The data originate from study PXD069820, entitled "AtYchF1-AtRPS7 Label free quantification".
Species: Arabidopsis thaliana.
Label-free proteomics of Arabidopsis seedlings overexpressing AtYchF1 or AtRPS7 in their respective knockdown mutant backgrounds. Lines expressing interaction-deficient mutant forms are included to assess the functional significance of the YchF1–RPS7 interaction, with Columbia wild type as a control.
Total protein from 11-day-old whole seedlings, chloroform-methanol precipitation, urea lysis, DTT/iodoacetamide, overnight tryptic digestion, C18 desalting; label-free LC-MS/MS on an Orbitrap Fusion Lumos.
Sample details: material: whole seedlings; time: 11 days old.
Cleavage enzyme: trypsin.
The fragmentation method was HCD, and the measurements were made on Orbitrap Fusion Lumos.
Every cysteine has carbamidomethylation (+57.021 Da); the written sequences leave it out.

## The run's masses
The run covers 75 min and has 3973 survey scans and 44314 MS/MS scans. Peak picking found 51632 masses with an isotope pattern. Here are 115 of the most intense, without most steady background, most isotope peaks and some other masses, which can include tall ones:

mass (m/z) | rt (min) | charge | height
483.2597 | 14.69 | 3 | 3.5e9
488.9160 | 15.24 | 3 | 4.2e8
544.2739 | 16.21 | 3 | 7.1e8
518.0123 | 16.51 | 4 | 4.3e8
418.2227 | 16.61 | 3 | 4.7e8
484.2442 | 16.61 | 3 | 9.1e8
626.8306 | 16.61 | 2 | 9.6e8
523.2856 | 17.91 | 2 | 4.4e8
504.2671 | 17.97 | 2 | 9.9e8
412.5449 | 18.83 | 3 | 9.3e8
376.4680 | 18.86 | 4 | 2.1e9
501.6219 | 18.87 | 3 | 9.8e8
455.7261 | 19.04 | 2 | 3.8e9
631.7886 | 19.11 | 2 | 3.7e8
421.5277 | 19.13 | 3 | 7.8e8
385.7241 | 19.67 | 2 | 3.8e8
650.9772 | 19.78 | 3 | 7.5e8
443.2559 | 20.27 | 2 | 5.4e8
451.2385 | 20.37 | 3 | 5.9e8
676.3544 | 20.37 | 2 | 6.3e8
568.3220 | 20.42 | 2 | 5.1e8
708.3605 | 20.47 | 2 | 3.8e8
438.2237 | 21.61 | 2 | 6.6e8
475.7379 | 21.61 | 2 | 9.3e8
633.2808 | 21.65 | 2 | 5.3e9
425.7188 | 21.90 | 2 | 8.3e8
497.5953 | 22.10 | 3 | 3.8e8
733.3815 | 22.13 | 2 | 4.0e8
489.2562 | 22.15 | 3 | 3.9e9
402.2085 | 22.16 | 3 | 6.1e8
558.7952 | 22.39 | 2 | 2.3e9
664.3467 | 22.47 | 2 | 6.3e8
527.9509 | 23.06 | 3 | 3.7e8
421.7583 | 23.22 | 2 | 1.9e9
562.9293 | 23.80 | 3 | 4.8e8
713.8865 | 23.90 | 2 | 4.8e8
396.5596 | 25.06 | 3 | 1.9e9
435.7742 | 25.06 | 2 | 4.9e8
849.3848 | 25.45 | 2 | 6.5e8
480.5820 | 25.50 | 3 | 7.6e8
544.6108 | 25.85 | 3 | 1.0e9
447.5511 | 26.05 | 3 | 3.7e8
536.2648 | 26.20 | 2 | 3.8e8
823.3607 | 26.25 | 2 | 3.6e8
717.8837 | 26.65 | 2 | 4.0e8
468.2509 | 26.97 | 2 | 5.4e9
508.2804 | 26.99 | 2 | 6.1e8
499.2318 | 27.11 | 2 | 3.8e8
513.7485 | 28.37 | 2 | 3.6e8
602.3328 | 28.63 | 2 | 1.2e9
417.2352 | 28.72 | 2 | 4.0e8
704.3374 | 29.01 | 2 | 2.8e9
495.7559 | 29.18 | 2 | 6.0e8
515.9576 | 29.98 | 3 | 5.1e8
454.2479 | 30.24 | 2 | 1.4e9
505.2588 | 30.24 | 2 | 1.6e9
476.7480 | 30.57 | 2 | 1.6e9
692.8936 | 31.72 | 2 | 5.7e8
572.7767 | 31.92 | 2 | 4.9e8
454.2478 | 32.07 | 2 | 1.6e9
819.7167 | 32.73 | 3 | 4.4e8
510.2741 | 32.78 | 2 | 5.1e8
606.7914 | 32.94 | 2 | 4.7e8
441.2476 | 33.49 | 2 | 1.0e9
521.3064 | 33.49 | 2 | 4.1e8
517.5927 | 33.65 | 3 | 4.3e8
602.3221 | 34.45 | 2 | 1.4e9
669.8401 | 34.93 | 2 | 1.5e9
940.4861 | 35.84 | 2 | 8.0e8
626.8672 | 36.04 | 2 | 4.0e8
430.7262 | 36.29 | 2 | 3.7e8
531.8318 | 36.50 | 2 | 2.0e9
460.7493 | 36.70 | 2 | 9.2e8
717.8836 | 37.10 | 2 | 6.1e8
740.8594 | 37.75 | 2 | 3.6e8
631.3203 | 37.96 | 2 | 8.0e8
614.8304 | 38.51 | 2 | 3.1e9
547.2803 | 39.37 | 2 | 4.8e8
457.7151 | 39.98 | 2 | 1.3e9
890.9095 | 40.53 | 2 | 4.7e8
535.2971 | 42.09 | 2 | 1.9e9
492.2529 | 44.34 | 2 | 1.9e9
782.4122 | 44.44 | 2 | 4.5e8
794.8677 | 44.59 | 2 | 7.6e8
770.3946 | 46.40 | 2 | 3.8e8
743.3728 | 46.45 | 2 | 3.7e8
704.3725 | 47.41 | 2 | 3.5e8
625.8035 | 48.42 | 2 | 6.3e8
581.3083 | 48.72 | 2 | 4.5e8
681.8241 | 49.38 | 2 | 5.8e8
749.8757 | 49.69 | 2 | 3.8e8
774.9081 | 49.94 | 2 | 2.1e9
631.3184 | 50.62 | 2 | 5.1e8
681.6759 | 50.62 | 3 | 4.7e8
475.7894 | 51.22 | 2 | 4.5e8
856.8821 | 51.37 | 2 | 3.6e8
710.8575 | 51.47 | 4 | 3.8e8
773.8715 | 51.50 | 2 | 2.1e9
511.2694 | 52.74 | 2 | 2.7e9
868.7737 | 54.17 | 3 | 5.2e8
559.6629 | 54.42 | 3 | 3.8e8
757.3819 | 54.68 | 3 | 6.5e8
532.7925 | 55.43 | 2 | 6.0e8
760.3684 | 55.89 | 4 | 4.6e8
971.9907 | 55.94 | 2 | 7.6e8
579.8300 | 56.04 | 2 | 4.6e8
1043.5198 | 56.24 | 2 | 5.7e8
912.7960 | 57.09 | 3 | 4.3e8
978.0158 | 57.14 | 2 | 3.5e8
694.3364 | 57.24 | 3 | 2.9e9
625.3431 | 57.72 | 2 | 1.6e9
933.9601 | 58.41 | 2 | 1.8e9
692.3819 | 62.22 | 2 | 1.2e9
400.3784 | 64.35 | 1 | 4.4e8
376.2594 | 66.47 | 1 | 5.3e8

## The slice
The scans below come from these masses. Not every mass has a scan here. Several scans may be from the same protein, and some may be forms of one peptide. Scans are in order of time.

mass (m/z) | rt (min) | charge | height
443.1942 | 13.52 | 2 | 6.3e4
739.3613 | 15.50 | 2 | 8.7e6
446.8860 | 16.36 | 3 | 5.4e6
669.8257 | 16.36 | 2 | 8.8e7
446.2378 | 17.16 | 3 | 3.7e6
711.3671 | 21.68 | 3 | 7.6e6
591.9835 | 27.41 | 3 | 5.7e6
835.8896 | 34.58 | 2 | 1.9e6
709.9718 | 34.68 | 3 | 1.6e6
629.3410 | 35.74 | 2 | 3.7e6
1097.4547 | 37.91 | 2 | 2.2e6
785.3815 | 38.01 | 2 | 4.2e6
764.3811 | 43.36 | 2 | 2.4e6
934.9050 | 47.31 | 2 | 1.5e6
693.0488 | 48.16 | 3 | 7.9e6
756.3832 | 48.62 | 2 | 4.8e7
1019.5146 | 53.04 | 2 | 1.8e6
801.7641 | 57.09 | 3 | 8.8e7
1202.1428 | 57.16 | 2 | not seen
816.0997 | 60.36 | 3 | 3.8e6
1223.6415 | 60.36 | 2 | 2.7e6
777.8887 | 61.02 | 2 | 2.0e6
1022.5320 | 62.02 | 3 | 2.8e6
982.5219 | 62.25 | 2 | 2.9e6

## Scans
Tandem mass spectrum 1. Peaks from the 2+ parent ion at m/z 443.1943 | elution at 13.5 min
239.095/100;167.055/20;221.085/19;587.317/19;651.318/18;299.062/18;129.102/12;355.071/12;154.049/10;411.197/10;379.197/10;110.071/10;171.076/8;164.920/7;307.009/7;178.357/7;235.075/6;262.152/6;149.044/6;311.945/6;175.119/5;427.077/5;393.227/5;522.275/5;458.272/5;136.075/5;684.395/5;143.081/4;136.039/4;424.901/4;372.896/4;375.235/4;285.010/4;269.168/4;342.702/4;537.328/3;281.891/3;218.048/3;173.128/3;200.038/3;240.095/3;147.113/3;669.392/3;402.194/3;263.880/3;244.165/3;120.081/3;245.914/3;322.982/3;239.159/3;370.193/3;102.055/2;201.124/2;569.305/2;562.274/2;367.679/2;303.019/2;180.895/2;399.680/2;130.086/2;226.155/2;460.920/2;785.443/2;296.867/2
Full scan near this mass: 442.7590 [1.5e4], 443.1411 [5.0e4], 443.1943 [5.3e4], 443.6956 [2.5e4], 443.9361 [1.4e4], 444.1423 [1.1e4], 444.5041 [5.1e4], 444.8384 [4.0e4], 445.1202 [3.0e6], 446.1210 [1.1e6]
Interpreted peaks:
175.119: y1 +R
262.152: y2 +S
375.235: y3 +I
522.275: y4 +M(ox)
651.318: y5 +E
399.680: y6++ +M(ox)
235.075: b2 +SM(ox)
458.272: y4-CH4SO
587.317: y5-CH4SO
367.679: y6-CH4SO++
171.076: b2-CH4SO
411.197: prec-CH4SO++
102.055: imm(E)
What it could be:
1. SM(ox)EM(ox)ISR - high, 90%
Source protein: Scarecrow-like protein 5 (SCL5, Q8H125)

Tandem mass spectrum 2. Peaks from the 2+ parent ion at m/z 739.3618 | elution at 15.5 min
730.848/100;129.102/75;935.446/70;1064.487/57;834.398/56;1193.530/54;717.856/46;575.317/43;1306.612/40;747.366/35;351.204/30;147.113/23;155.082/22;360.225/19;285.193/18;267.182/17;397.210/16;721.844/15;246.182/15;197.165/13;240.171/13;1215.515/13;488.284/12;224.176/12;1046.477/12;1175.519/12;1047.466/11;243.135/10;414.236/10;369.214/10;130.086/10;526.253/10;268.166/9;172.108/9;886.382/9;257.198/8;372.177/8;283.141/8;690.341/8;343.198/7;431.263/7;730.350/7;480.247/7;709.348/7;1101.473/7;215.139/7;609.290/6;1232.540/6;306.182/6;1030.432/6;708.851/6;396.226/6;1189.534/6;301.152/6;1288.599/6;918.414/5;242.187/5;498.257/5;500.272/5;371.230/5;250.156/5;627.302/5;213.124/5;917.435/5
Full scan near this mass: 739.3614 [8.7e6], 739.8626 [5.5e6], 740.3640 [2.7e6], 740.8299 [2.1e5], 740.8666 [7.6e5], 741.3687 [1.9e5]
Interpreted peaks:
147.113: y1 +K
246.182: y2 +V
360.225: y3 +N
431.263: y4 +A
488.284: y5 +G
575.317: y6 +S
690.341: y7 +D
747.366: y8 +G
834.398: y9 +S
935.446: y10 +T
1064.487: y11 +E
1193.530: y12 +E
1306.612: y13 +L
172.108: b1 +(carb)-K
285.193: b2 +L
414.236: b3 +E
1047.466: b10
1232.540: b12 +AN
129.102: y1-H2O
130.086: y1-NH3
343.198: y3-NH3
917.435: y10-H2O
918.414: y10-NH3
1046.477: y11-H2O
1175.519: y12-H2O
1288.599: y13-H2O
267.182: b2-H2O
268.166: b2-NH3
396.226: b3-H2O
397.210: b3-NH3
526.253: b4-NH3
627.302: b5-NH3
886.382: b8-NH3
1030.432: b10-NH3
1101.473: b11-NH3
1215.515: b12-NH3
257.198: a2
730.350: prec-H2O++
730.848: prec-NH3++
215.139: int. LE-CO
243.135: int. LE
372.177: int. LEE
What it could be:
1. (carb)-KLEETSGDSGANVK - high, 90%
Source protein: V-type proton ATPase subunit G1 (VHA-G1, O82628)

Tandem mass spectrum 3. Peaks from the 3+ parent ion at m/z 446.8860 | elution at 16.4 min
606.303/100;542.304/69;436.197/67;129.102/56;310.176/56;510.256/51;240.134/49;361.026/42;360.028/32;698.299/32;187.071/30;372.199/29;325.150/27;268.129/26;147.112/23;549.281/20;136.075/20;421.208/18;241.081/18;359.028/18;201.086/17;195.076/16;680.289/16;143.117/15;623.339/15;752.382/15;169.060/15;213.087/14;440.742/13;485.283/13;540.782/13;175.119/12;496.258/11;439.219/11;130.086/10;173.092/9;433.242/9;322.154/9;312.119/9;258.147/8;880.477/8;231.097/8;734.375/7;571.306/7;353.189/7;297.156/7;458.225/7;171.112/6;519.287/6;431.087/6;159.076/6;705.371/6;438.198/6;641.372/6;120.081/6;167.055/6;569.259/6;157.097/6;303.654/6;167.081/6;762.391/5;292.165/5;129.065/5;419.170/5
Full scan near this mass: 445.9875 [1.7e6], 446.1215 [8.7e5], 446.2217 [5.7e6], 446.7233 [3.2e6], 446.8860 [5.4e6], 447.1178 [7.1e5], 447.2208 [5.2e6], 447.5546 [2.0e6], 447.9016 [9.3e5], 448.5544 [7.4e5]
Interpreted peaks:
147.112: y1 +K
310.176: y2 +Y
439.219: y3 +E
510.256: y4 +A
623.339: y5 +I
752.382: y6 +E
880.477: y7 +K
440.742: y7++
540.782: y9++ +AE
129.102: y1-H2O
130.086: y1-NH3
292.165: y2-H2O
421.208: y3-H2O
734.375: y6-H2O
496.258: y8-H2O++
241.081: b2-H2O
312.119: b3-H2O
569.259: b5-H2O
698.299: b6-H2O
231.097: a2
458.225: int. EAEK
136.075: imm(Y)
What it could be:
1. EEAEKEIAEYK - very high, 99%
Source protein: V-type proton ATPase subunit G1 (VHA-G1, O82628)
Likely interfering peptide: EGVGLNM(ox)R, 2+, precursor 446.22. Ions: y1 175.119, b2 187.071, y2 322.154, y3 436.197, y4 549.281, y5 606.303, y6 705.371, y7 762.391

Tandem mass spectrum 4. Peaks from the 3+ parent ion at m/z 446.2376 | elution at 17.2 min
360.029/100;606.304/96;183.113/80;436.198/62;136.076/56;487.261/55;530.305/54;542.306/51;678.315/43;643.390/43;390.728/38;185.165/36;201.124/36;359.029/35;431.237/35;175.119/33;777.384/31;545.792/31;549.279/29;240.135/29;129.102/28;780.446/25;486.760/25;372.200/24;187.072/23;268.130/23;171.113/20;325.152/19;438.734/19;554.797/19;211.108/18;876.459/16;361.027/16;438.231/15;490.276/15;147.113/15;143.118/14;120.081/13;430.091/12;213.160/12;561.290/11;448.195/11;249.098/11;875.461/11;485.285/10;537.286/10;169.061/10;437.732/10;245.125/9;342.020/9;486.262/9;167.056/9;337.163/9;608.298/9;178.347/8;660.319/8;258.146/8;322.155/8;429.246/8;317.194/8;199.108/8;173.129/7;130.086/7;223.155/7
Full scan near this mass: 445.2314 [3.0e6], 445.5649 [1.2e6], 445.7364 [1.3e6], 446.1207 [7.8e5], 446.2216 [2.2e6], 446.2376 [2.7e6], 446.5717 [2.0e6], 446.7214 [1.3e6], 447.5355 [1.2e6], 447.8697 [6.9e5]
Interpreted peaks:
175.119: y1 +R
317.194: y3 +AA
431.237: y4 +N
530.305: y5 +V
643.390: y6 +I
780.446: y7 +H
390.728: y7++
490.276: y9++ +AQ
554.797: y10++ +E
545.792: y10-H2O++
211.108: b2-H2O
201.124: a2
337.163: int. AQH
What it could be:
1. EVEAQHIVNAAR - very high, 99%
Source protein: V-type proton ATPase subunit G1 (VHA-G1, O82628)

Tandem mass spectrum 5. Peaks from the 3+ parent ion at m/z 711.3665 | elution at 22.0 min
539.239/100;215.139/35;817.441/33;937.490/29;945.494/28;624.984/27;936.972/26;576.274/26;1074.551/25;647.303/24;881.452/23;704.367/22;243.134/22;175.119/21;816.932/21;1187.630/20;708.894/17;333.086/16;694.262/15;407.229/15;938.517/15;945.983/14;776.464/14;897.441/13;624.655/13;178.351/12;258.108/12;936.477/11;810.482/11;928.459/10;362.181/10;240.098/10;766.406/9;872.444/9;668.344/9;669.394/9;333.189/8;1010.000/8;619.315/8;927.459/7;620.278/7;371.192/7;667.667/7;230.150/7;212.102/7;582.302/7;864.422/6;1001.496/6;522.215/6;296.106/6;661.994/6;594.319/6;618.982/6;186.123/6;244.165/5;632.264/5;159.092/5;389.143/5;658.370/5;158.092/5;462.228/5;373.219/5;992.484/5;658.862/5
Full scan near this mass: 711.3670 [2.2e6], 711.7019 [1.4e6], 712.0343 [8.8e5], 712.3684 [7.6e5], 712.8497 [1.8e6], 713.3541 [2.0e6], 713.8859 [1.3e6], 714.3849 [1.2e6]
Interpreted peaks:
175.119: y1 +R
333.189: y3 +AS
462.228: y4 +E
576.274: y5 +N
704.367: y6 +K
817.441: y7 +L
1074.551: y9 +EQ
1187.630: y10 +I
594.319: y10++
658.370: y11++ +K
708.894: y12++ +T
766.406: y13++ +D
816.932: y14++ +T
881.452: y15++ +E
1010.000: y17++ +EQ
243.134: b2 +LE
371.192: b3 +Q
158.092: y1-NH3
872.444: y15-H2O++
936.477: y16-H2O++
936.972: y16-NH3++
1001.496: y17-NH3++
215.139: a2
230.150: int. TK
240.098: int. EQ-H2O
258.108: int. EQ
What it could be:
1. LEQETDTKIEQLKNEASR - very high, 99%
Source protein: V-type proton ATPase subunit G1 (VHA-G1, O82628)

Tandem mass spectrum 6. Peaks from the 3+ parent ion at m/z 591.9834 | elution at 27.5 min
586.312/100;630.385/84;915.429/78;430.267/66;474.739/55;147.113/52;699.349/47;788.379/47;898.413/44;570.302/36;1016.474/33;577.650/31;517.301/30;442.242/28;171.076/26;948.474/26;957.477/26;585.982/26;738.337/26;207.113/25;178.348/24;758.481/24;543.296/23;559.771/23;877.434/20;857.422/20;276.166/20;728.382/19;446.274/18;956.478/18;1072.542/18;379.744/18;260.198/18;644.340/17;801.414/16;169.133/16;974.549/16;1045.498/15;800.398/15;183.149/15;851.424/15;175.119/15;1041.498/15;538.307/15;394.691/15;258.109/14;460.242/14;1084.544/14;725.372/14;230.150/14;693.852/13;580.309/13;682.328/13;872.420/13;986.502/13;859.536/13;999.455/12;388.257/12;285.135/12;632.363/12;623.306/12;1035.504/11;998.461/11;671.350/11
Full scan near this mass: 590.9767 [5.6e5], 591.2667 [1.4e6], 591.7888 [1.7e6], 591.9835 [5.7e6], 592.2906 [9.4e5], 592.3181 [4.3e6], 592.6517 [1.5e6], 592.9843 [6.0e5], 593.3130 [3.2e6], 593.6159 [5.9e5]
Interpreted peaks:
147.113: y1 +K
260.198: y2 +L
388.257: y3 +Q
517.301: y4 +E
630.385: y5 +I
758.481: y6 +K
379.744: y6++
859.536: y7 +T
430.267: y7++
974.549: y8 +D
538.307: y9++ +T
442.242: b3 +(carb)-RLE
570.302: b4 +Q
699.349: b5 +E
800.398: b6 +T
915.429: b7 +D
1016.474: b8 +T
693.852: b11++ +KIE
682.328: b5-NH3
998.461: b8-H2O
999.455: b8-NH3
671.350: a5
585.982: prec-H2O+++
586.312: prec-NH3+++
230.150: int. TK
258.109: int. EQ
What it could be:
1. (carb)-RLEQETDTKIEQLK - moderate, 75%
2. another sequence or form - very low, 25%
Source protein: V-type proton ATPase subunit G1 (VHA-G1, O82628), if the peptide is right

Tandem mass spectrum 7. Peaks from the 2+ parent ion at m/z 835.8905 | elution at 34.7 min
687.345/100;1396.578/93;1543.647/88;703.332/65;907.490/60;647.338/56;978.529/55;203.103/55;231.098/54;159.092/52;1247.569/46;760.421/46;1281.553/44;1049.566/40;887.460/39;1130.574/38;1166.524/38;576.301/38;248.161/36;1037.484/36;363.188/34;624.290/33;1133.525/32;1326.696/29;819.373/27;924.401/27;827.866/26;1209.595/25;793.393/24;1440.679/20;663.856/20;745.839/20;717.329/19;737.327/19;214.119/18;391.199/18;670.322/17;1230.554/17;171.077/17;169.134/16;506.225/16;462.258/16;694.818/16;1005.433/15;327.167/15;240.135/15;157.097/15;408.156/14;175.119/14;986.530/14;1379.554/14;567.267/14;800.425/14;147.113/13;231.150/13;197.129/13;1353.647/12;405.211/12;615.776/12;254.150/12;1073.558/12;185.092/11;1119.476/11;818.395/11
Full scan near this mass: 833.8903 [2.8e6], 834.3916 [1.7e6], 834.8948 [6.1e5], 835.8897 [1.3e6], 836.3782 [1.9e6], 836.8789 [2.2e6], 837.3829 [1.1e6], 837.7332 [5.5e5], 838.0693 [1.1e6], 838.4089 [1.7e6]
Interpreted peaks:
147.113: y1 +K
248.161: y2 +T
363.188: y3 +D
462.258: y4 +V
576.301: y5 +N
647.338: y6 +A
760.421: y7 +L
907.490: y8 +F
978.529: y9 +A
1049.566: y10 +A
1209.595: y11 +C
1353.647: y13 +GS
1440.679: y14 +S
231.098: b2 +TE
203.103: a2
What it could be:
1. TESGSCAAFLANVDTK - very high, 99%
Source protein: Beta-galactosidase 8 (BGAL8, Q9SCV4)
Likely interfering peptide: KFDDEIRNDNWGY, 2+, precursor 836.38. Ions: b3 391.199, b4 506.225, y7 924.401, y8 1037.484, b9 1133.525, y9 1166.524, b10 1247.569, y10 1281.553, y11 1396.578, y12 1543.647

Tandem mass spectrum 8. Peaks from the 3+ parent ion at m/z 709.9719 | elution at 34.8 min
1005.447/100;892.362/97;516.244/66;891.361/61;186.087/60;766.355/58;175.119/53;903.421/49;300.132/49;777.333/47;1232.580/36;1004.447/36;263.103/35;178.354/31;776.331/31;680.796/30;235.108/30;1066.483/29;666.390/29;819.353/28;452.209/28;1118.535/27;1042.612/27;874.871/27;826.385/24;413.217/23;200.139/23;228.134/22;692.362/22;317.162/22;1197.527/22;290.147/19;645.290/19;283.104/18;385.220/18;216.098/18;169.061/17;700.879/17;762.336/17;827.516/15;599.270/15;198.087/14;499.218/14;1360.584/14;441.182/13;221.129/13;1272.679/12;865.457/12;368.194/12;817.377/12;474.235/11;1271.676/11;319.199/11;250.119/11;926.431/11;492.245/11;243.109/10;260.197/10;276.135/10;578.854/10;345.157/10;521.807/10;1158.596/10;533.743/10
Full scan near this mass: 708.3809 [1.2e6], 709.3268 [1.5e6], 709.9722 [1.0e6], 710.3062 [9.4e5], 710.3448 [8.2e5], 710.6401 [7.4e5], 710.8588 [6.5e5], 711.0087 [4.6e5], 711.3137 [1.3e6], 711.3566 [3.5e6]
Interpreted peaks:
175.119: y1 +R
290.147: y2 +D
276.135: y4++ +NF
766.355: y7 +GGT
903.421: y8 +H
452.209: y8++
1066.483: y9 +Y
533.743: y9++
1197.527: y10 +M
599.270: y10++
1360.584: y11 +Y
680.796: y11++
762.336: y12++ +Y
819.353: y13++ +N
216.098: b3 +GGT
874.871: y14-NH3++
198.087: b3-H2O
345.157: b4-H2O
441.182: int. NYY
What it could be:
1. GGTFQNYYMYHGGTNFDR - very high, 99%
Source protein: Beta-galactosidase 8 (BGAL8, Q9SCV4)
Likely interfering peptide: GQNLLDMEPEDR, 2+, precursor 708.83. Ions: b2 186.087, b3 300.132, b4 413.217, y4 516.244, y5 645.290, y6 776.331, y7 891.361, y8 1004.447

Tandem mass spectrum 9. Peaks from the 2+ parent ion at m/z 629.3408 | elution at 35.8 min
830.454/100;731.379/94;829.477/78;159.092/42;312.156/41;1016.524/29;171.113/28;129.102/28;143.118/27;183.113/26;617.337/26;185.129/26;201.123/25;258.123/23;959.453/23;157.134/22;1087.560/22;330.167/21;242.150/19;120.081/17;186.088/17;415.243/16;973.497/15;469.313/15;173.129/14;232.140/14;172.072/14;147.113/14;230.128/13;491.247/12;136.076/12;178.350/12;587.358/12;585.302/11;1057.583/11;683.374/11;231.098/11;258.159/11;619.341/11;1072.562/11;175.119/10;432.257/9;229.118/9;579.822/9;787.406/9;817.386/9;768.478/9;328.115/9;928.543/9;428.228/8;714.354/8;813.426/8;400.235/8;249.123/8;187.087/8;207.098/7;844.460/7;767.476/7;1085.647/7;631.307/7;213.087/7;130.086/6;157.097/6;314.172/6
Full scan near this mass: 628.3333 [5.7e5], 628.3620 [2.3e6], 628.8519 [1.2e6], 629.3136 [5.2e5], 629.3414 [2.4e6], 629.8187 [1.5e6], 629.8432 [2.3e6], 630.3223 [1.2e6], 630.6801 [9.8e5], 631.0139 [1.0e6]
Interpreted peaks:
175.119: y1 +R
232.140: y2 +G
432.257: y4 +SI
617.337: y6 +GQ
731.379: y7 +N
830.454: y8 +V
1016.524: y9 +W
1087.560: y10 +A
171.113: b2 +GI
242.150: b3 +A
428.228: b4 +W
714.354: y7-NH3
813.426: y8-NH3
143.118: a2
400.235: a4
159.092: imm(W)
What it could be:
1. GIAWVNGQSIGR - very high, 99%
Source protein: Beta-galactosidase 8 (BGAL8, Q9SCV4)

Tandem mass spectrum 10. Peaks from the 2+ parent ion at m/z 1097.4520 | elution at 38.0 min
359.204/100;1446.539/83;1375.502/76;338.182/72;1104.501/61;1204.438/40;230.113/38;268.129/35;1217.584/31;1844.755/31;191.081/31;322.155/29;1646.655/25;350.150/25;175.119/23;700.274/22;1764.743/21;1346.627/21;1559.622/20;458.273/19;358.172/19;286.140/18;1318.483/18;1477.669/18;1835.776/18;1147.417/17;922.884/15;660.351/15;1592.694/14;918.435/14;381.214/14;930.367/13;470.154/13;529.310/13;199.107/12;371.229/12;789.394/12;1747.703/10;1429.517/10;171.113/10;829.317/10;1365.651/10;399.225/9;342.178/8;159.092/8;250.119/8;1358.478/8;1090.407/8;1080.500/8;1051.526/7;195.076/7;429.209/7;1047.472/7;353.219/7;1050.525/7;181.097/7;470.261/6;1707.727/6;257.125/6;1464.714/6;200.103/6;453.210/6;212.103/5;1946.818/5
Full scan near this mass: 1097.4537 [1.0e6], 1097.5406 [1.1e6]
Interpreted peaks:
175.119: y1 +R
338.182: y2 +Y
453.210: y3 +D
700.274: y5 +SC
829.317: y6 +E
930.367: y7 +T
1147.417: y9 +GC
1204.438: y10 +G
1318.483: y11 +N
1375.502: y12 +G
1446.539: y13 +A
1559.622: y14 +I
1646.655: y15 +S
1747.703: y16 +T
1844.755: y17 +P
922.884: y17++
350.150: b2 +YW
1358.478: y12-NH3
1429.517: y13-NH3
322.155: a2
171.113: int. PT-CO
181.097: int. PT-H2O
199.107: int. PT
268.129: int. PTS-H2O
286.140: int. PTS
399.225: int. PTSI
470.261: int. PTSIA
159.092: imm(W)
What it could be:
1. YWPTSIAGNGGCTESCDYR - very high, 99%
Source protein: Beta-galactosidase 8 (BGAL8, Q9SCV4)
Likely interfering peptide: TQQAGDDMEIGEEEMAVPSR, 2+, precursor 1096.98. Ions: b2 230.113, b3 358.172, y3 359.204, b4 429.209, y4 458.273, y5 529.310, y6 660.351, y7 789.394, y8 918.435, y9 1047.472, y10 1104.501, y11 1217.584, y12 1346.627, y13 1477.669, y14 1592.694, y15 1707.727, y16 1764.743, y17 1835.776

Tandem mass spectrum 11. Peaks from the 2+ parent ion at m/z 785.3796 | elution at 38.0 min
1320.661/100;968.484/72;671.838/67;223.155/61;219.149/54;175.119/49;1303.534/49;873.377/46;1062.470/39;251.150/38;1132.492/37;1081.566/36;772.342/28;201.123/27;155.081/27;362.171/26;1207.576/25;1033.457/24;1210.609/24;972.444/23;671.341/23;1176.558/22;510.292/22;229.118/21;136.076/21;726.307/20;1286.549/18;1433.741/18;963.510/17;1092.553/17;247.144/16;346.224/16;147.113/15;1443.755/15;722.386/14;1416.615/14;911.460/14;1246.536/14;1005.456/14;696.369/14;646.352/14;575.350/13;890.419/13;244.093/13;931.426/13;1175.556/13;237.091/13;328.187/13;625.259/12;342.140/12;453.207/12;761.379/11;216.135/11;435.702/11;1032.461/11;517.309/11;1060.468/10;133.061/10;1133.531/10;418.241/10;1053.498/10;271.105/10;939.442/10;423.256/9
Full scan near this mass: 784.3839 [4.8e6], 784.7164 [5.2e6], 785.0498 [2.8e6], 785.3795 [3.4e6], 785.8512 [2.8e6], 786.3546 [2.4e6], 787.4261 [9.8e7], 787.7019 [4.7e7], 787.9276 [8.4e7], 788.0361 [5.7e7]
Interpreted peaks:
147.113: y1 +K
423.256: y3 +YI
510.292: y4 +S
696.369: y5 +W
911.460: y7 +SQ
968.484: y8 +G
1081.566: y9 +L
1210.609: y10 +E
1060.468: b11
271.105: b4-H2O
342.140: b5-H2O
136.076: imm(Y)
What it could be:
1. GGSSAELGSQWSYIK - very high, 99%
Source protein: Beta-galactosidase 8 (BGAL8, Q9SCV4)

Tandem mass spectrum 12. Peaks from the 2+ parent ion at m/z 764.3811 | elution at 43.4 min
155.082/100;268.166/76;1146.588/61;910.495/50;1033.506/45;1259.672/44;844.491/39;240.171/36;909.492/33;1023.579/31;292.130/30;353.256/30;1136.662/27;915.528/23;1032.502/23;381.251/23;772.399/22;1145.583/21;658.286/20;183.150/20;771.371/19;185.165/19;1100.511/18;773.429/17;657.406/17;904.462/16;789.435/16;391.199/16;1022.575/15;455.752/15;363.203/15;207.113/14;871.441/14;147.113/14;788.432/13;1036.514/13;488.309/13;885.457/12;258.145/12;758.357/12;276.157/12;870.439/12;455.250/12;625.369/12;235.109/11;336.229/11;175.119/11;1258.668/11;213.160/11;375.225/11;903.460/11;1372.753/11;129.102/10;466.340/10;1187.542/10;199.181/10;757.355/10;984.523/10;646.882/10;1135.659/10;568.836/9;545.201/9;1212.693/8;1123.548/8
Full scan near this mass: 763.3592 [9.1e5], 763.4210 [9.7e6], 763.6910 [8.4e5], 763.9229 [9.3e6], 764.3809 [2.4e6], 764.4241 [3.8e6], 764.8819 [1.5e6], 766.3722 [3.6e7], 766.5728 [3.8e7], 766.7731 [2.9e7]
Interpreted peaks:
147.113: y1 +K
1100.511: y9
1187.542: y10 +S
213.160: b2 +LV
129.102: y1-H2O
1036.514: y9-CH4SO
1123.548: y10-CH4SO
185.165: a2
What it could be:
1. LVQSPNSFFM(ox)DVK - high, 90%
Source protein: Small ribosomal subunit protein eS27z (RPS27A, O64650) (or a close relative)
Likely interfering peptide: SFGVLIHDQGIALR, 2+, precursor 763.43. Ions: y1 175.119, b2 235.109, b3 292.130, b4 391.199, y6 657.406, y8 909.492, y9 1022.575, y10 1135.659

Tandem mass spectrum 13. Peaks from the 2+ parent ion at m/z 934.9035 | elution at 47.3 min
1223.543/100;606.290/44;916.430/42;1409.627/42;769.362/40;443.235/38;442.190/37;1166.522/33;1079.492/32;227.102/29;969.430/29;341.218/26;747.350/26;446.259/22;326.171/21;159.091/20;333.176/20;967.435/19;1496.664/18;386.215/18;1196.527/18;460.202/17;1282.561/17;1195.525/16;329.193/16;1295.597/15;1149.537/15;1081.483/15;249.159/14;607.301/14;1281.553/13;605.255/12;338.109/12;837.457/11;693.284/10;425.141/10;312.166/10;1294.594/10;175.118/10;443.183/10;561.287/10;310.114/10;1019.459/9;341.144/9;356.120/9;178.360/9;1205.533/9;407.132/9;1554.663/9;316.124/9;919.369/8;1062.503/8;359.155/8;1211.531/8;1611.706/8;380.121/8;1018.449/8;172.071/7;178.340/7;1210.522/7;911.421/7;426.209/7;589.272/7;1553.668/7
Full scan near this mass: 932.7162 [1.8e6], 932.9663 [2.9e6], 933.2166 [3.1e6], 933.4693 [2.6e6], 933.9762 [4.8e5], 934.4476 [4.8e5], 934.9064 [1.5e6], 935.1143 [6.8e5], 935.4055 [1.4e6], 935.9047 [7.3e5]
Interpreted peaks:
175.118: y1 +R
329.193: y3 +PG
386.215: y4 +G
443.235: y5 +G
769.362: y7 +YY
916.430: y8 +F
1079.492: y9 +Y
1166.522: y10 +S
1223.543: y11 +G
1409.627: y12 +W
1496.664: y13 +S
1553.668: y14 +G
316.124: b4
312.166: y3-NH3
426.209: y5-NH3
589.272: y6-NH3
1205.533: y11-H2O
356.120: b5-NH3
172.071: int. GN
159.091: imm(W)
1554.663: y14 iso1
What it could be:
1. SGNGGSWGSYFYYGGPGR - very high, 99%
Source protein: AT2G44210 protein (At2g44210, B9DGK6)

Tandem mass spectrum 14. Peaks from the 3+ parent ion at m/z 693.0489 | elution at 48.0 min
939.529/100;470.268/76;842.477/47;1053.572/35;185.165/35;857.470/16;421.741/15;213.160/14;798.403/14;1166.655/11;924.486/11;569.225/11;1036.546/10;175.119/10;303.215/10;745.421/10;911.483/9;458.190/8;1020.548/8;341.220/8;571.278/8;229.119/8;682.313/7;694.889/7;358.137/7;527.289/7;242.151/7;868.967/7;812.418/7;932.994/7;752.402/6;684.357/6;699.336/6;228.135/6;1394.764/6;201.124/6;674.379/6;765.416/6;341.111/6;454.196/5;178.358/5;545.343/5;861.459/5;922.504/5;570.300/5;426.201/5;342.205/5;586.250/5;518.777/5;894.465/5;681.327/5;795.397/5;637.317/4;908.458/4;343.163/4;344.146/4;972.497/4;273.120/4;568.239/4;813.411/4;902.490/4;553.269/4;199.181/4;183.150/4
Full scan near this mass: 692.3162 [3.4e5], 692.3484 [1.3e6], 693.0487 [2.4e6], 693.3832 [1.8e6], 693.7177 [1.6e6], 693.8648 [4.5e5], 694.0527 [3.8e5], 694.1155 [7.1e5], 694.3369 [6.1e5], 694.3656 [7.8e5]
Interpreted peaks:
175.119: y1 +R
303.215: y2 +K
545.343: y4 +LE
674.379: y5 +E
745.421: y6 +A
842.477: y7 +P
421.741: y7++
939.529: y8 +P
470.268: y8++
1053.572: y9 +N
527.289: y9++
1166.655: y10 +L
1394.764: y12 +DL
868.967: y15++ +NDI
932.994: y16++ +Q
213.160: b2 +VL
341.220: b3 +Q
798.403: b7
911.483: b8 +L
922.504: y8-NH3
1036.546: y9-NH3
518.777: y9-NH3++
924.486: y16-NH3++
894.465: b8-NH3
185.165: a2
201.124: int. DI-CO
228.135: int. LN
229.119: int. DI
242.151: int. LQ
342.205: int. IDL
343.163: int. NDI
344.146: int. DID
358.137: int. QND
458.190: int. NDID
637.317: int. PPAELE
What it could be:
1. VLQNDIDLLNPPAELEKR - very high, 99%
Source protein: Small ribosomal subunit protein eS27z (RPS27A, O64650) (or a close relative)

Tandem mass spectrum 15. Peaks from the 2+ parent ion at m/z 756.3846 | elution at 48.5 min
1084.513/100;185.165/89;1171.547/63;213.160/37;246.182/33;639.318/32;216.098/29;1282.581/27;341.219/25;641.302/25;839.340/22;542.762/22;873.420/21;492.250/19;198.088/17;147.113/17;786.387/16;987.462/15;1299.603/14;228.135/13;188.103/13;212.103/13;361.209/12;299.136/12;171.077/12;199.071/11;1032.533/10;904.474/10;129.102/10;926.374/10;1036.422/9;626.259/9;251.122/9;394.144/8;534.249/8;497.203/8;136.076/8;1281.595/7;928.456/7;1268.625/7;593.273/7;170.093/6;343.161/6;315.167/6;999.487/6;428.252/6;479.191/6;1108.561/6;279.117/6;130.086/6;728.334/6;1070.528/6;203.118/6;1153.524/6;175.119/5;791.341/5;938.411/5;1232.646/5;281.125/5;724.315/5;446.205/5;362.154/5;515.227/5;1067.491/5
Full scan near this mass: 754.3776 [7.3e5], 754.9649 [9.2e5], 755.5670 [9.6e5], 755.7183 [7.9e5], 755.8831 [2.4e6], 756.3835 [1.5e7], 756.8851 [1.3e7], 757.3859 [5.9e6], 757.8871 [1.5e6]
Relative to scan 12, this peptide measures about 15.99 Da lighter. Recurring here: scan 12's b2 and y1. Shifted by that mass: that scan's y9 to 1084.513, y10 to 1171.547.
Interpreted peaks:
147.113: y1 +K
246.182: y2 +V
361.209: y3 +D
492.250: y4 +M
639.318: y5 +F
786.387: y6 +F
873.420: y7 +S
987.462: y8 +N
1084.513: y9 +P
542.762: y9++
1171.547: y10 +S
1299.603: y11 +Q
213.160: b2 +LV
341.219: b3 +Q
428.252: b4 +S
129.102: y1-H2O
130.086: y1-NH3
1067.491: y9-NH3
534.249: y9-NH3++
1281.595: y11-H2O
1282.581: y11-NH3
641.302: y11-H2O++
185.165: a2
188.103: int. QS-CO
198.088: int. QS-H2O
212.103: int. PN
216.098: int. QS
228.135: int. VQ
251.122: int. FM-CO
279.117: int. FM
281.125: int. SPN-H2O
299.136: int. SPN
315.167: int. VQS
394.144: int. FMD
446.205: int. PNSF
593.273: int. PNSFF
724.315: int. PNSFFM
What it could be:
1. LVQSPNSFFMDVK - very high, 99%
Source protein: Small ribosomal subunit protein eS27z (RPS27A, O64650) (or a close relative)

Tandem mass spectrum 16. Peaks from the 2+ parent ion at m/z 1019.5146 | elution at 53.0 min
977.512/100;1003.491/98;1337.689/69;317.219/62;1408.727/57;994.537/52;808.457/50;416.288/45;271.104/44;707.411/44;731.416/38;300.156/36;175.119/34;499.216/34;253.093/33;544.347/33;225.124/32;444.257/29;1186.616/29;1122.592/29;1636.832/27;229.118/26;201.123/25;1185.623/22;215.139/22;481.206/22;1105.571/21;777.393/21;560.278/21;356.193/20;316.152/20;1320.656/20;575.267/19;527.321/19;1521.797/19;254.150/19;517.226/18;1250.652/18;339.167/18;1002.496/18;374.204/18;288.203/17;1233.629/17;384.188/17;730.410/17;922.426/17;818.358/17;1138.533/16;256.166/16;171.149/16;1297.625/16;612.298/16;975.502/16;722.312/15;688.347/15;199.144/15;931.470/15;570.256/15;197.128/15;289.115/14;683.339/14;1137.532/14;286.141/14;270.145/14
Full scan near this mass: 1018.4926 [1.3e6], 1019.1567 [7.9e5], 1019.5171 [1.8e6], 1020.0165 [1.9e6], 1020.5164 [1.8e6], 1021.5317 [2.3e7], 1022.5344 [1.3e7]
Interpreted peaks:
317.219: y3 +GLK
416.288: y4 +V
544.347: y5 +Q
707.411: y6 +Y
808.457: y7 +T
994.537: y8 +W
1122.592: y9 +Q
1250.652: y10 +Q
1337.689: y11 +S
1408.727: y12 +A
1521.797: y13 +L
1636.832: y14 +D
289.115: b4
517.226: b6 +ID
527.321: y5-NH3
977.512: y8-NH3
1105.571: y9-NH3
1233.629: y10-NH3
1320.656: y11-NH3
271.104: b4-H2O
384.188: b5-H2O
499.216: b6-H2O
612.298: b7-H2O
683.339: b8-H2O
201.123: int. SI
229.118: int. ID
300.156: int. DLA
316.152: int. SID
What it could be:
1. GGSSIDLASQQWTYQVGLK - very high, 99%
Source protein: Beta-galactosidase 8 (BGAL8, Q9SCV4)

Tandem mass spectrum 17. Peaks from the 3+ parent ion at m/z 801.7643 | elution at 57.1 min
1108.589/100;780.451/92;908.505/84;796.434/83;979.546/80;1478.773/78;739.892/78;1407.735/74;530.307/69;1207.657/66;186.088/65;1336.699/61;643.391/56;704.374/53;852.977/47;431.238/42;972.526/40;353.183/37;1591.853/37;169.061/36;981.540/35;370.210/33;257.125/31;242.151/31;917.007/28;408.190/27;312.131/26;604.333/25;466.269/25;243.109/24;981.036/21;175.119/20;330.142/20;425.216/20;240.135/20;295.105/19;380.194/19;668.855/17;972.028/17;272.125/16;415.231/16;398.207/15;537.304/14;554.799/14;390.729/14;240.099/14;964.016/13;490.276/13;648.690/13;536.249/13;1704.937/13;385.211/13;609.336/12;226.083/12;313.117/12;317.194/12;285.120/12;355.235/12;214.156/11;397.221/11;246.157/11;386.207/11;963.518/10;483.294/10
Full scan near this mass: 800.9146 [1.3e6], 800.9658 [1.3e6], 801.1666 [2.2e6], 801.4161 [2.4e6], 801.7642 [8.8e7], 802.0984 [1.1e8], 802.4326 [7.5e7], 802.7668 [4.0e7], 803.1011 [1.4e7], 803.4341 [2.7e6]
Against scan 4, this peptide measures about 1066.58 Da heavier. Shared peaks include that scan's y3, y4, y5, y6, y7, y7++, y9++ and y10++.
Interpreted peaks:
175.119: y1 +R
246.157: y2 +A
317.194: y3 +A
431.238: y4 +N
530.307: y5 +V
643.391: y6 +I
780.451: y7 +H
390.729: y7++
908.505: y8 +Q
979.546: y9 +A
490.276: y9++
1108.589: y10 +E
554.799: y10++
1207.657: y11 +V
604.333: y11++
1336.699: y12 +E
668.855: y12++
1407.735: y13 +A
704.374: y13++
1478.773: y14 +A
739.892: y14++
1591.853: y15 +L
796.434: y15++
1704.937: y16 +L
852.977: y16++
917.007: y17++ +Q
981.036: y18++ +Q
186.088: b2 +GQ
243.109: b3 +G
330.142: b4 +S
972.028: y18-H2O++
972.526: y18-NH3++
169.061: b2-NH3
226.083: b3-NH3
312.131: b4-H2O
313.117: b4-NH3
425.216: b5-H2O
214.156: int. IQ-CO
242.151: int. IQ
257.125: int. QQ
272.125: int. AAE
355.235: int. QLL
370.210: int. IQQ
385.211: int. LAAE
386.207: int. QGSI
483.294: int. IQQL
981.540: y18++ iso1
What it could be:
1. GQGSIQQLLAAEVEAQHIVNAAR - very high, 99%
Source protein: V-type proton ATPase subunit G1 (VHA-G1, O82628)

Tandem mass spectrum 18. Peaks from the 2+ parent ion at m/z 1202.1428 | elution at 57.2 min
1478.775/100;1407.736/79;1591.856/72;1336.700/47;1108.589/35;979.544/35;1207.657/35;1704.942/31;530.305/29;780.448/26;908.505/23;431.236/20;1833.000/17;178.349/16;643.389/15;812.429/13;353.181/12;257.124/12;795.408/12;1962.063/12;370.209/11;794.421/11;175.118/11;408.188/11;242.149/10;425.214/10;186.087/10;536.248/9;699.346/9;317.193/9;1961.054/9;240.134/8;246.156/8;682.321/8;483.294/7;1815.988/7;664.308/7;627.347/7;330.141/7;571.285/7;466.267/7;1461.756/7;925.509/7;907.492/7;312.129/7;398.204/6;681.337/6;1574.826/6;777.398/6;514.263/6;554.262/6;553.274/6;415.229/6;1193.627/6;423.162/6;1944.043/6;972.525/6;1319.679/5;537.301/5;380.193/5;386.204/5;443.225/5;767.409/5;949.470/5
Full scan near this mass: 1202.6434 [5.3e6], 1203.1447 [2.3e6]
Same neutral mass as scan 17, in a different charge state and at about the same time. Recurring here: that scan's y9, y10, y11, y12, y13, y14, y15 and y16.
Interpreted peaks:
175.118: y1 +R
246.156: y2 +A
317.193: y3 +A
431.236: y4 +N
530.305: y5 +V
643.389: y6 +I
780.448: y7 +H
908.505: y8 +Q
979.544: y9 +A
1108.589: y10 +E
1207.657: y11 +V
1336.700: y12 +E
1407.736: y13 +A
1478.775: y14 +A
1591.856: y15 +L
1704.942: y16 +L
1833.000: y17 +Q
1961.054: y18 +Q
186.087: b2 +GQ
330.141: b4 +GS
443.225: b5 +I
571.285: b6 +Q
699.346: b7 +Q
812.429: b8 +L
925.509: b9 +L
1319.679: y12-NH3
1461.756: y14-NH3
1574.826: y15-NH3
1815.988: y17-NH3
1944.043: y18-NH3
972.525: y18-NH3++
312.129: b4-H2O
425.214: b5-H2O
553.274: b6-H2O
554.262: b6-NH3
681.337: b7-H2O
682.321: b7-NH3
794.421: b8-H2O
795.408: b8-NH3
907.492: b9-H2O
415.229: a5
1193.627: prec-NH3++
242.149: int. IQ
257.124: int. QQ
370.209: int. IQQ
386.204: int. QGSI
483.294: int. IQQL
1962.063: y18 iso1
What it could be:
1. GQGSIQQLLAAEVEAQHIVNAAR - very high, 99%
Source protein: V-type proton ATPase subunit G1 (VHA-G1, O82628)

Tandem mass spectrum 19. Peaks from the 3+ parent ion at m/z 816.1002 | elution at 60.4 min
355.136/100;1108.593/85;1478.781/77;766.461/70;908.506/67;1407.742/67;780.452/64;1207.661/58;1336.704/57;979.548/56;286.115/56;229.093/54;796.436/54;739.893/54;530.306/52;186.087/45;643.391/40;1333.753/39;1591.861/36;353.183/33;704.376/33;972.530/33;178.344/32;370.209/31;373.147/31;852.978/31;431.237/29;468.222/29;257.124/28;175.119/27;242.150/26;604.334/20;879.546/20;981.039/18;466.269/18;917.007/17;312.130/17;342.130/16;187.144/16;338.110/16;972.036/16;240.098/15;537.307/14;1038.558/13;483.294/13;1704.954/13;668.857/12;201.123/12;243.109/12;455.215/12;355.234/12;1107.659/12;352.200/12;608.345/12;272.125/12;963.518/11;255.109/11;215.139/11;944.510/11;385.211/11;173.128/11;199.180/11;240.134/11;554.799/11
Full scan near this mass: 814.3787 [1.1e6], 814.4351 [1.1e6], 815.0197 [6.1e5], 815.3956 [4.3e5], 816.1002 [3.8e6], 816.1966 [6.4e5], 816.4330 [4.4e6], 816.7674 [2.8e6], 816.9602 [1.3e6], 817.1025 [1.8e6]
Against scan 17, the neutral mass is about 43.01 Da heavier. Shared peaks include that scan's y14, y14++, y15, y15++, y16, y16++, y17++ and y18++. Shifted by that mass: that scan's b2 to 229.093, b3 to 286.115, b4 to 373.147.
Interpreted peaks:
175.119: y1 +R
431.237: y4 +NAA
530.306: y5 +V
643.391: y6 +I
780.452: y7 +H
908.506: y8 +Q
979.548: y9 +A
1108.593: y10 +E
554.799: y10++
1207.661: y11 +V
604.334: y11++
1336.704: y12 +E
668.857: y12++
1407.742: y13 +A
704.376: y13++
1478.781: y14 +A
739.893: y14++
1591.861: y15 +L
796.436: y15++
1704.954: y16 +L
852.978: y16++
917.007: y17++ +Q
981.039: y18++ +Q
229.093: b2 +(carb)-GQ
286.115: b3 +G
373.147: b4 +S
972.036: y18-H2O++
972.530: y18-NH3++
355.136: b4-H2O
468.222: b5-H2O
173.128: int. SI-CO
186.087: int. QG
201.123: int. SI
242.150: int. IQ
257.124: int. QQ
272.125: int. AAE
355.234: int. QLL
370.209: int. IQQ
385.211: int. LAAE
483.294: int. IQQL
What it could be:
1. (carb)-GQGSIQQLLAAEVEAQHIVNAAR - moderate, 75%
2. another sequence or form - very low, 25%
Source protein: V-type proton ATPase subunit G1 (VHA-G1, O82628), if the peptide is right

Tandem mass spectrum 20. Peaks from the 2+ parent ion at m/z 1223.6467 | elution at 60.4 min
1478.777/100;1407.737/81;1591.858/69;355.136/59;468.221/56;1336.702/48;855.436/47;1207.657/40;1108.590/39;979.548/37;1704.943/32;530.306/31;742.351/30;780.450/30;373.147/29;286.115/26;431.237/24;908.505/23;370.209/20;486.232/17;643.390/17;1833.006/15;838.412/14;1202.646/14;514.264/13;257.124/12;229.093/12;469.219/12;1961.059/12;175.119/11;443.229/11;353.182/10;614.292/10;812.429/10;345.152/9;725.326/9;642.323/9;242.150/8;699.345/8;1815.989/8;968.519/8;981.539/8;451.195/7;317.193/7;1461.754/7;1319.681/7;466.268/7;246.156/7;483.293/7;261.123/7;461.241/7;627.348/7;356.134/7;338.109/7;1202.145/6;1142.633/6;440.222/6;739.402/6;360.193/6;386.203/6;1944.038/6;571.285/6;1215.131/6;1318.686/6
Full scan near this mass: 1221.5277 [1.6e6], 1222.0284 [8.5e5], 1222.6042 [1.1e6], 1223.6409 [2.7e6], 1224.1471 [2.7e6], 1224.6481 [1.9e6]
Against scan 17, the neutral mass is about 43.01 Da heavier. Shared peaks include scan 17's y9, y10, y11, y12, y13, y14, y15 and y16. Shifted by that mass: scan 17's b2 to 229.093, b3 to 286.115, b4 to 373.147.
Interpreted peaks:
175.119: y1 +R
246.156: y2 +A
317.193: y3 +A
431.237: y4 +N
530.306: y5 +V
643.390: y6 +I
780.450: y7 +H
908.505: y8 +Q
979.548: y9 +A
1108.590: y10 +E
1207.657: y11 +V
1336.702: y12 +E
1407.737: y13 +A
1478.777: y14 +A
1591.858: y15 +L
1704.943: y16 +L
1833.006: y17 +Q
1961.059: y18 +Q
229.093: b2 +(carb)-GQ
286.115: b3 +G
373.147: b4 +S
486.232: b5 +I
614.292: b6 +Q
742.351: b7 +Q
855.436: b8 +L
968.519: b9 +L
1318.686: y12-H2O
1319.681: y12-NH3
1461.754: y14-NH3
1815.989: y17-NH3
1944.038: y18-NH3
355.136: b4-H2O
468.221: b5-H2O
725.326: b7-NH3
838.412: b8-NH3
345.152: a4
1215.131: prec-NH3++
242.150: int. IQ
257.124: int. QQ
370.209: int. IQQ
386.203: int. QGSI
483.293: int. IQQL
What it could be:
1. (carb)-GQGSIQQLLAAEVEAQHIVNAAR - high, 85%
2. another sequence or form - very low, 15%
Source protein: V-type proton ATPase subunit G1 (VHA-G1, O82628)

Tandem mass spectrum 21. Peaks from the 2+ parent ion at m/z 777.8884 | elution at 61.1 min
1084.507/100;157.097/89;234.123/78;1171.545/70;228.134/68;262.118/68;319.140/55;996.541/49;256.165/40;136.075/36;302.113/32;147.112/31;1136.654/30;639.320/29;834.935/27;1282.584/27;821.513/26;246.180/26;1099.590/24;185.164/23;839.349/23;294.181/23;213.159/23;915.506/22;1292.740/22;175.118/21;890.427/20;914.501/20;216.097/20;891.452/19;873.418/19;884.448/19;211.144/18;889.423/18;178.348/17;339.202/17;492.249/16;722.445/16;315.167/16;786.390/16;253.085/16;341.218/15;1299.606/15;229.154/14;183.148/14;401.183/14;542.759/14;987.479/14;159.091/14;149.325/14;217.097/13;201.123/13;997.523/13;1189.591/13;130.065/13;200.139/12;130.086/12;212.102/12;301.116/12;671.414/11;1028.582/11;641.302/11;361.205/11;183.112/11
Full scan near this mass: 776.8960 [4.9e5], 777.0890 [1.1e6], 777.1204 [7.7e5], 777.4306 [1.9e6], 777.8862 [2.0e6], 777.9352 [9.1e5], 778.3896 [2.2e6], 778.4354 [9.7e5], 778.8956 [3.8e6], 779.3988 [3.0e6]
Compared with scan 15, the neutral mass is about 43.01 Da heavier. Shared peaks include that scan's y4, y5, y6, y7, y9, y9++, y10 and y11. Shifted by that mass: scan 15's b2 to 256.165.
Interpreted peaks:
147.112: y1 +K
246.180: y2 +V
361.205: y3 +D
492.249: y4 +M
639.320: y5 +F
786.390: y6 +F
873.418: y7 +S
1084.507: y9 +PN
542.759: y9++
1171.545: y10 +S
1299.606: y11 +Q
157.097: b1 +(carb)-L
256.165: b2 +V
130.086: y1-NH3
229.154: y2-NH3
1282.584: y11-NH3
641.302: y11-H2O++
315.167: int. VQS
What it could be:
1. (carb)-LVQSPNSFFMDVK - high, 85%
2. another sequence or form - very low, 15%
Source protein: Small ribosomal subunit protein eS27z (RPS27A, O64650) (or a close relative)

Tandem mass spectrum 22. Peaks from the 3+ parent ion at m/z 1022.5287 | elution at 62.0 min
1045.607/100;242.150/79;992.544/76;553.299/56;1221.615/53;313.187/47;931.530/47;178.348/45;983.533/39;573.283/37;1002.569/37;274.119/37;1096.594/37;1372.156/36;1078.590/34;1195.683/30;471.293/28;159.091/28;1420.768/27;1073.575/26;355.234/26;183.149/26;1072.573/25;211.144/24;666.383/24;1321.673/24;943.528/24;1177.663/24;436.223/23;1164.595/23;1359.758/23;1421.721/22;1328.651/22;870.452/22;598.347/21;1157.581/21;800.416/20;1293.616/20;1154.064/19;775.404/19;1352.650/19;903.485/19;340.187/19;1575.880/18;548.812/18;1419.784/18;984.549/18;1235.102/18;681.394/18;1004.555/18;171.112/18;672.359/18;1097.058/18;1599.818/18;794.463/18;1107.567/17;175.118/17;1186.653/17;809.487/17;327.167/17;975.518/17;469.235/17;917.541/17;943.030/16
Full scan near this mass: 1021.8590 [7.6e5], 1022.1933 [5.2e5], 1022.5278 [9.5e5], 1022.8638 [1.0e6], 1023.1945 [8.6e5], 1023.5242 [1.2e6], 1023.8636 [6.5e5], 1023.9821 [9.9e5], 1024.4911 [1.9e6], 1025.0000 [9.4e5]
Interpreted peaks:
553.299: y5
666.383: y6 +I
992.544: y9 +PTQ
1107.567: y10 +D
1164.595: y11 +G
1221.615: y12 +G
1352.650: y13 +M
274.119: b2 +SW
870.452: b8
983.533: b9 +I
548.812: b10++ +L
1195.683: b11 +V
598.347: b11++
975.518: y9-NH3
313.187: int. KPS
327.167: int. PTQ
159.091: imm(W)
What it could be:
1. SWLKPSGNILVLFEEMGGDPTQISFATK - high, 90%
Source protein: Beta-galactosidase 8 (BGAL8, Q9SCV4)

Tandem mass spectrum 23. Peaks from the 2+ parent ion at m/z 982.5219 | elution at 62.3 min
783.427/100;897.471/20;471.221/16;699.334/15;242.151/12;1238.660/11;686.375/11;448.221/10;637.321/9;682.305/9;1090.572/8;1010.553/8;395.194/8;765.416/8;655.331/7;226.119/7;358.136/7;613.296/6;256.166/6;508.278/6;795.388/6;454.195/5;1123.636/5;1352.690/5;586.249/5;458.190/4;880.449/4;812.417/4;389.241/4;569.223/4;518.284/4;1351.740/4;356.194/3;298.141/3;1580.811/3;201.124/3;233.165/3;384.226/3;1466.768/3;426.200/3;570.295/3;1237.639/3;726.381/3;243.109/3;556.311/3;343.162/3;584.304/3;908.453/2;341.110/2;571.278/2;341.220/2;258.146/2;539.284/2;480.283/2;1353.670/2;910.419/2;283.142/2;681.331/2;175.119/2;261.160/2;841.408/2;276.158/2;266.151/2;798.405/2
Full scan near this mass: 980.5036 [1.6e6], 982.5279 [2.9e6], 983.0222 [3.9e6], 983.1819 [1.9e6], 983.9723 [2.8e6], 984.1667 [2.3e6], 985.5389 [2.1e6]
Interpreted peaks:
276.158: y2 +EK
389.241: y3 +L
518.284: y4 +E
686.375: y6 +PA
783.427: y7 +P
897.471: y8 +N
1010.553: y9 +L
1123.636: y10 +L
1238.660: y11 +D
1351.740: y12 +I
1466.768: y13 +D
1580.811: y14 +N
256.166: b2 +(carb)-VL
384.226: b3 +Q
613.296: b5 +ND
726.381: b6 +I
841.408: b7 +D
258.146: y2-H2O
765.416: y7-H2O
880.449: y8-NH3
242.151: int. LQ
243.109: int. QN
266.151: int. PPA
298.141: int. PAE
341.220: int. LLN
343.162: int. NDI
356.194: int. LQN
358.136: int. QND
395.194: int. PPAE
458.190: int. NDID
471.221: int. LQND
508.278: int. PPAEL
637.321: int. PPAELE
What it could be:
1. (carb)-VLQNDIDLLNPPAELEK - high, 90%
Source protein: Small ribosomal subunit protein eS27z (RPS27A, O64650) (or a close relative)

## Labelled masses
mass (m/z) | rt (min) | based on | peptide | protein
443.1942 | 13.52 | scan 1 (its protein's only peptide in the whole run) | SM(ox)EM(ox)ISR | SCL5 (rests on one peptide)
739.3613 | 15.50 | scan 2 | (carb)-KLEETSGDSGANVK | VHA-G1
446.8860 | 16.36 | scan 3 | EEAEKEIAEYK | VHA-G1
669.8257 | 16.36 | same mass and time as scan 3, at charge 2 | EEAEKEIAEYK | VHA-G1
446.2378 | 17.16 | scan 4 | EVEAQHIVNAAR | VHA-G1
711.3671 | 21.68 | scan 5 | LEQETDTKIEQLKNEASR | VHA-G1
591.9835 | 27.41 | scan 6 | (carb)-RLEQETDTKIEQLK (uncertain) | VHA-G1, if the peptide is right
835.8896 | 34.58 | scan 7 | TESGSCAAFLANVDTK | BGAL8
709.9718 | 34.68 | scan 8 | GGTFQNYYMYHGGTNFDR | BGAL8
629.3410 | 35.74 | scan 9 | GIAWVNGQSIGR | BGAL8
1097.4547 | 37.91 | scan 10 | YWPTSIAGNGGCTESCDYR | BGAL8
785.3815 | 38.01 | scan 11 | GGSSAELGSQWSYIK | BGAL8
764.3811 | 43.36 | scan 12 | LVQSPNSFFM(ox)DVK | RPS27A (or a close relative)
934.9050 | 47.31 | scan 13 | SGNGGSWGSYFYYGGPGR | AT2G44210 protein (B9DGK6)
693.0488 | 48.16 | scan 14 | VLQNDIDLLNPPAELEKR | RPS27A (or a close relative)
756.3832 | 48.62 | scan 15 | LVQSPNSFFMDVK | RPS27A (or a close relative)
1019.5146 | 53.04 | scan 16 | GGSSIDLASQQWTYQVGLK | BGAL8
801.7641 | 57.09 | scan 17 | GQGSIQQLLAAEVEAQHIVNAAR | VHA-G1
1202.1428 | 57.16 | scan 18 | GQGSIQQLLAAEVEAQHIVNAAR | VHA-G1
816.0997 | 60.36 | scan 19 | (carb)-GQGSIQQLLAAEVEAQHIVNAAR (uncertain) | VHA-G1, if the peptide is right
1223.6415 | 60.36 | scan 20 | (carb)-GQGSIQQLLAAEVEAQHIVNAAR | VHA-G1
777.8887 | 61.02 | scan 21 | (carb)-LVQSPNSFFMDVK | RPS27A (or a close relative)
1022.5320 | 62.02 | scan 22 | SWLKPSGNILVLFEEMGGDPTQISFATK | BGAL8
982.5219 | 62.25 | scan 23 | (carb)-VLQNDIDLLNPPAELEK | RPS27A (or a close relative)

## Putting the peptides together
- Scans 2, 3, 4, 5, 17, 18 and 20: 5 peptides of V-type proton ATPase subunit G1 (VHA-G1, O82628). These scans cover residues 6-28, 40-50, 60-73 and 75-92 of its 110 residues. Scans 6 and 19 may belong here too.
- Scans 7, 8, 9, 10, 11, 16 and 22: 7 peptides of Beta-galactosidase 8 (BGAL8, Q9SCV4). These scans cover residues 289-306, 372-387, 440-454, 583-601, 653-683 and 708-735 of its 852 residues.
- Scans 12, 14, 15, 21 and 23: 3 peptides of Small ribosomal subunit protein eS27z (RPS27A, O64650). These scans cover residues 2-19 and 26-38 of its 84 residues. Each could also come from a close relative.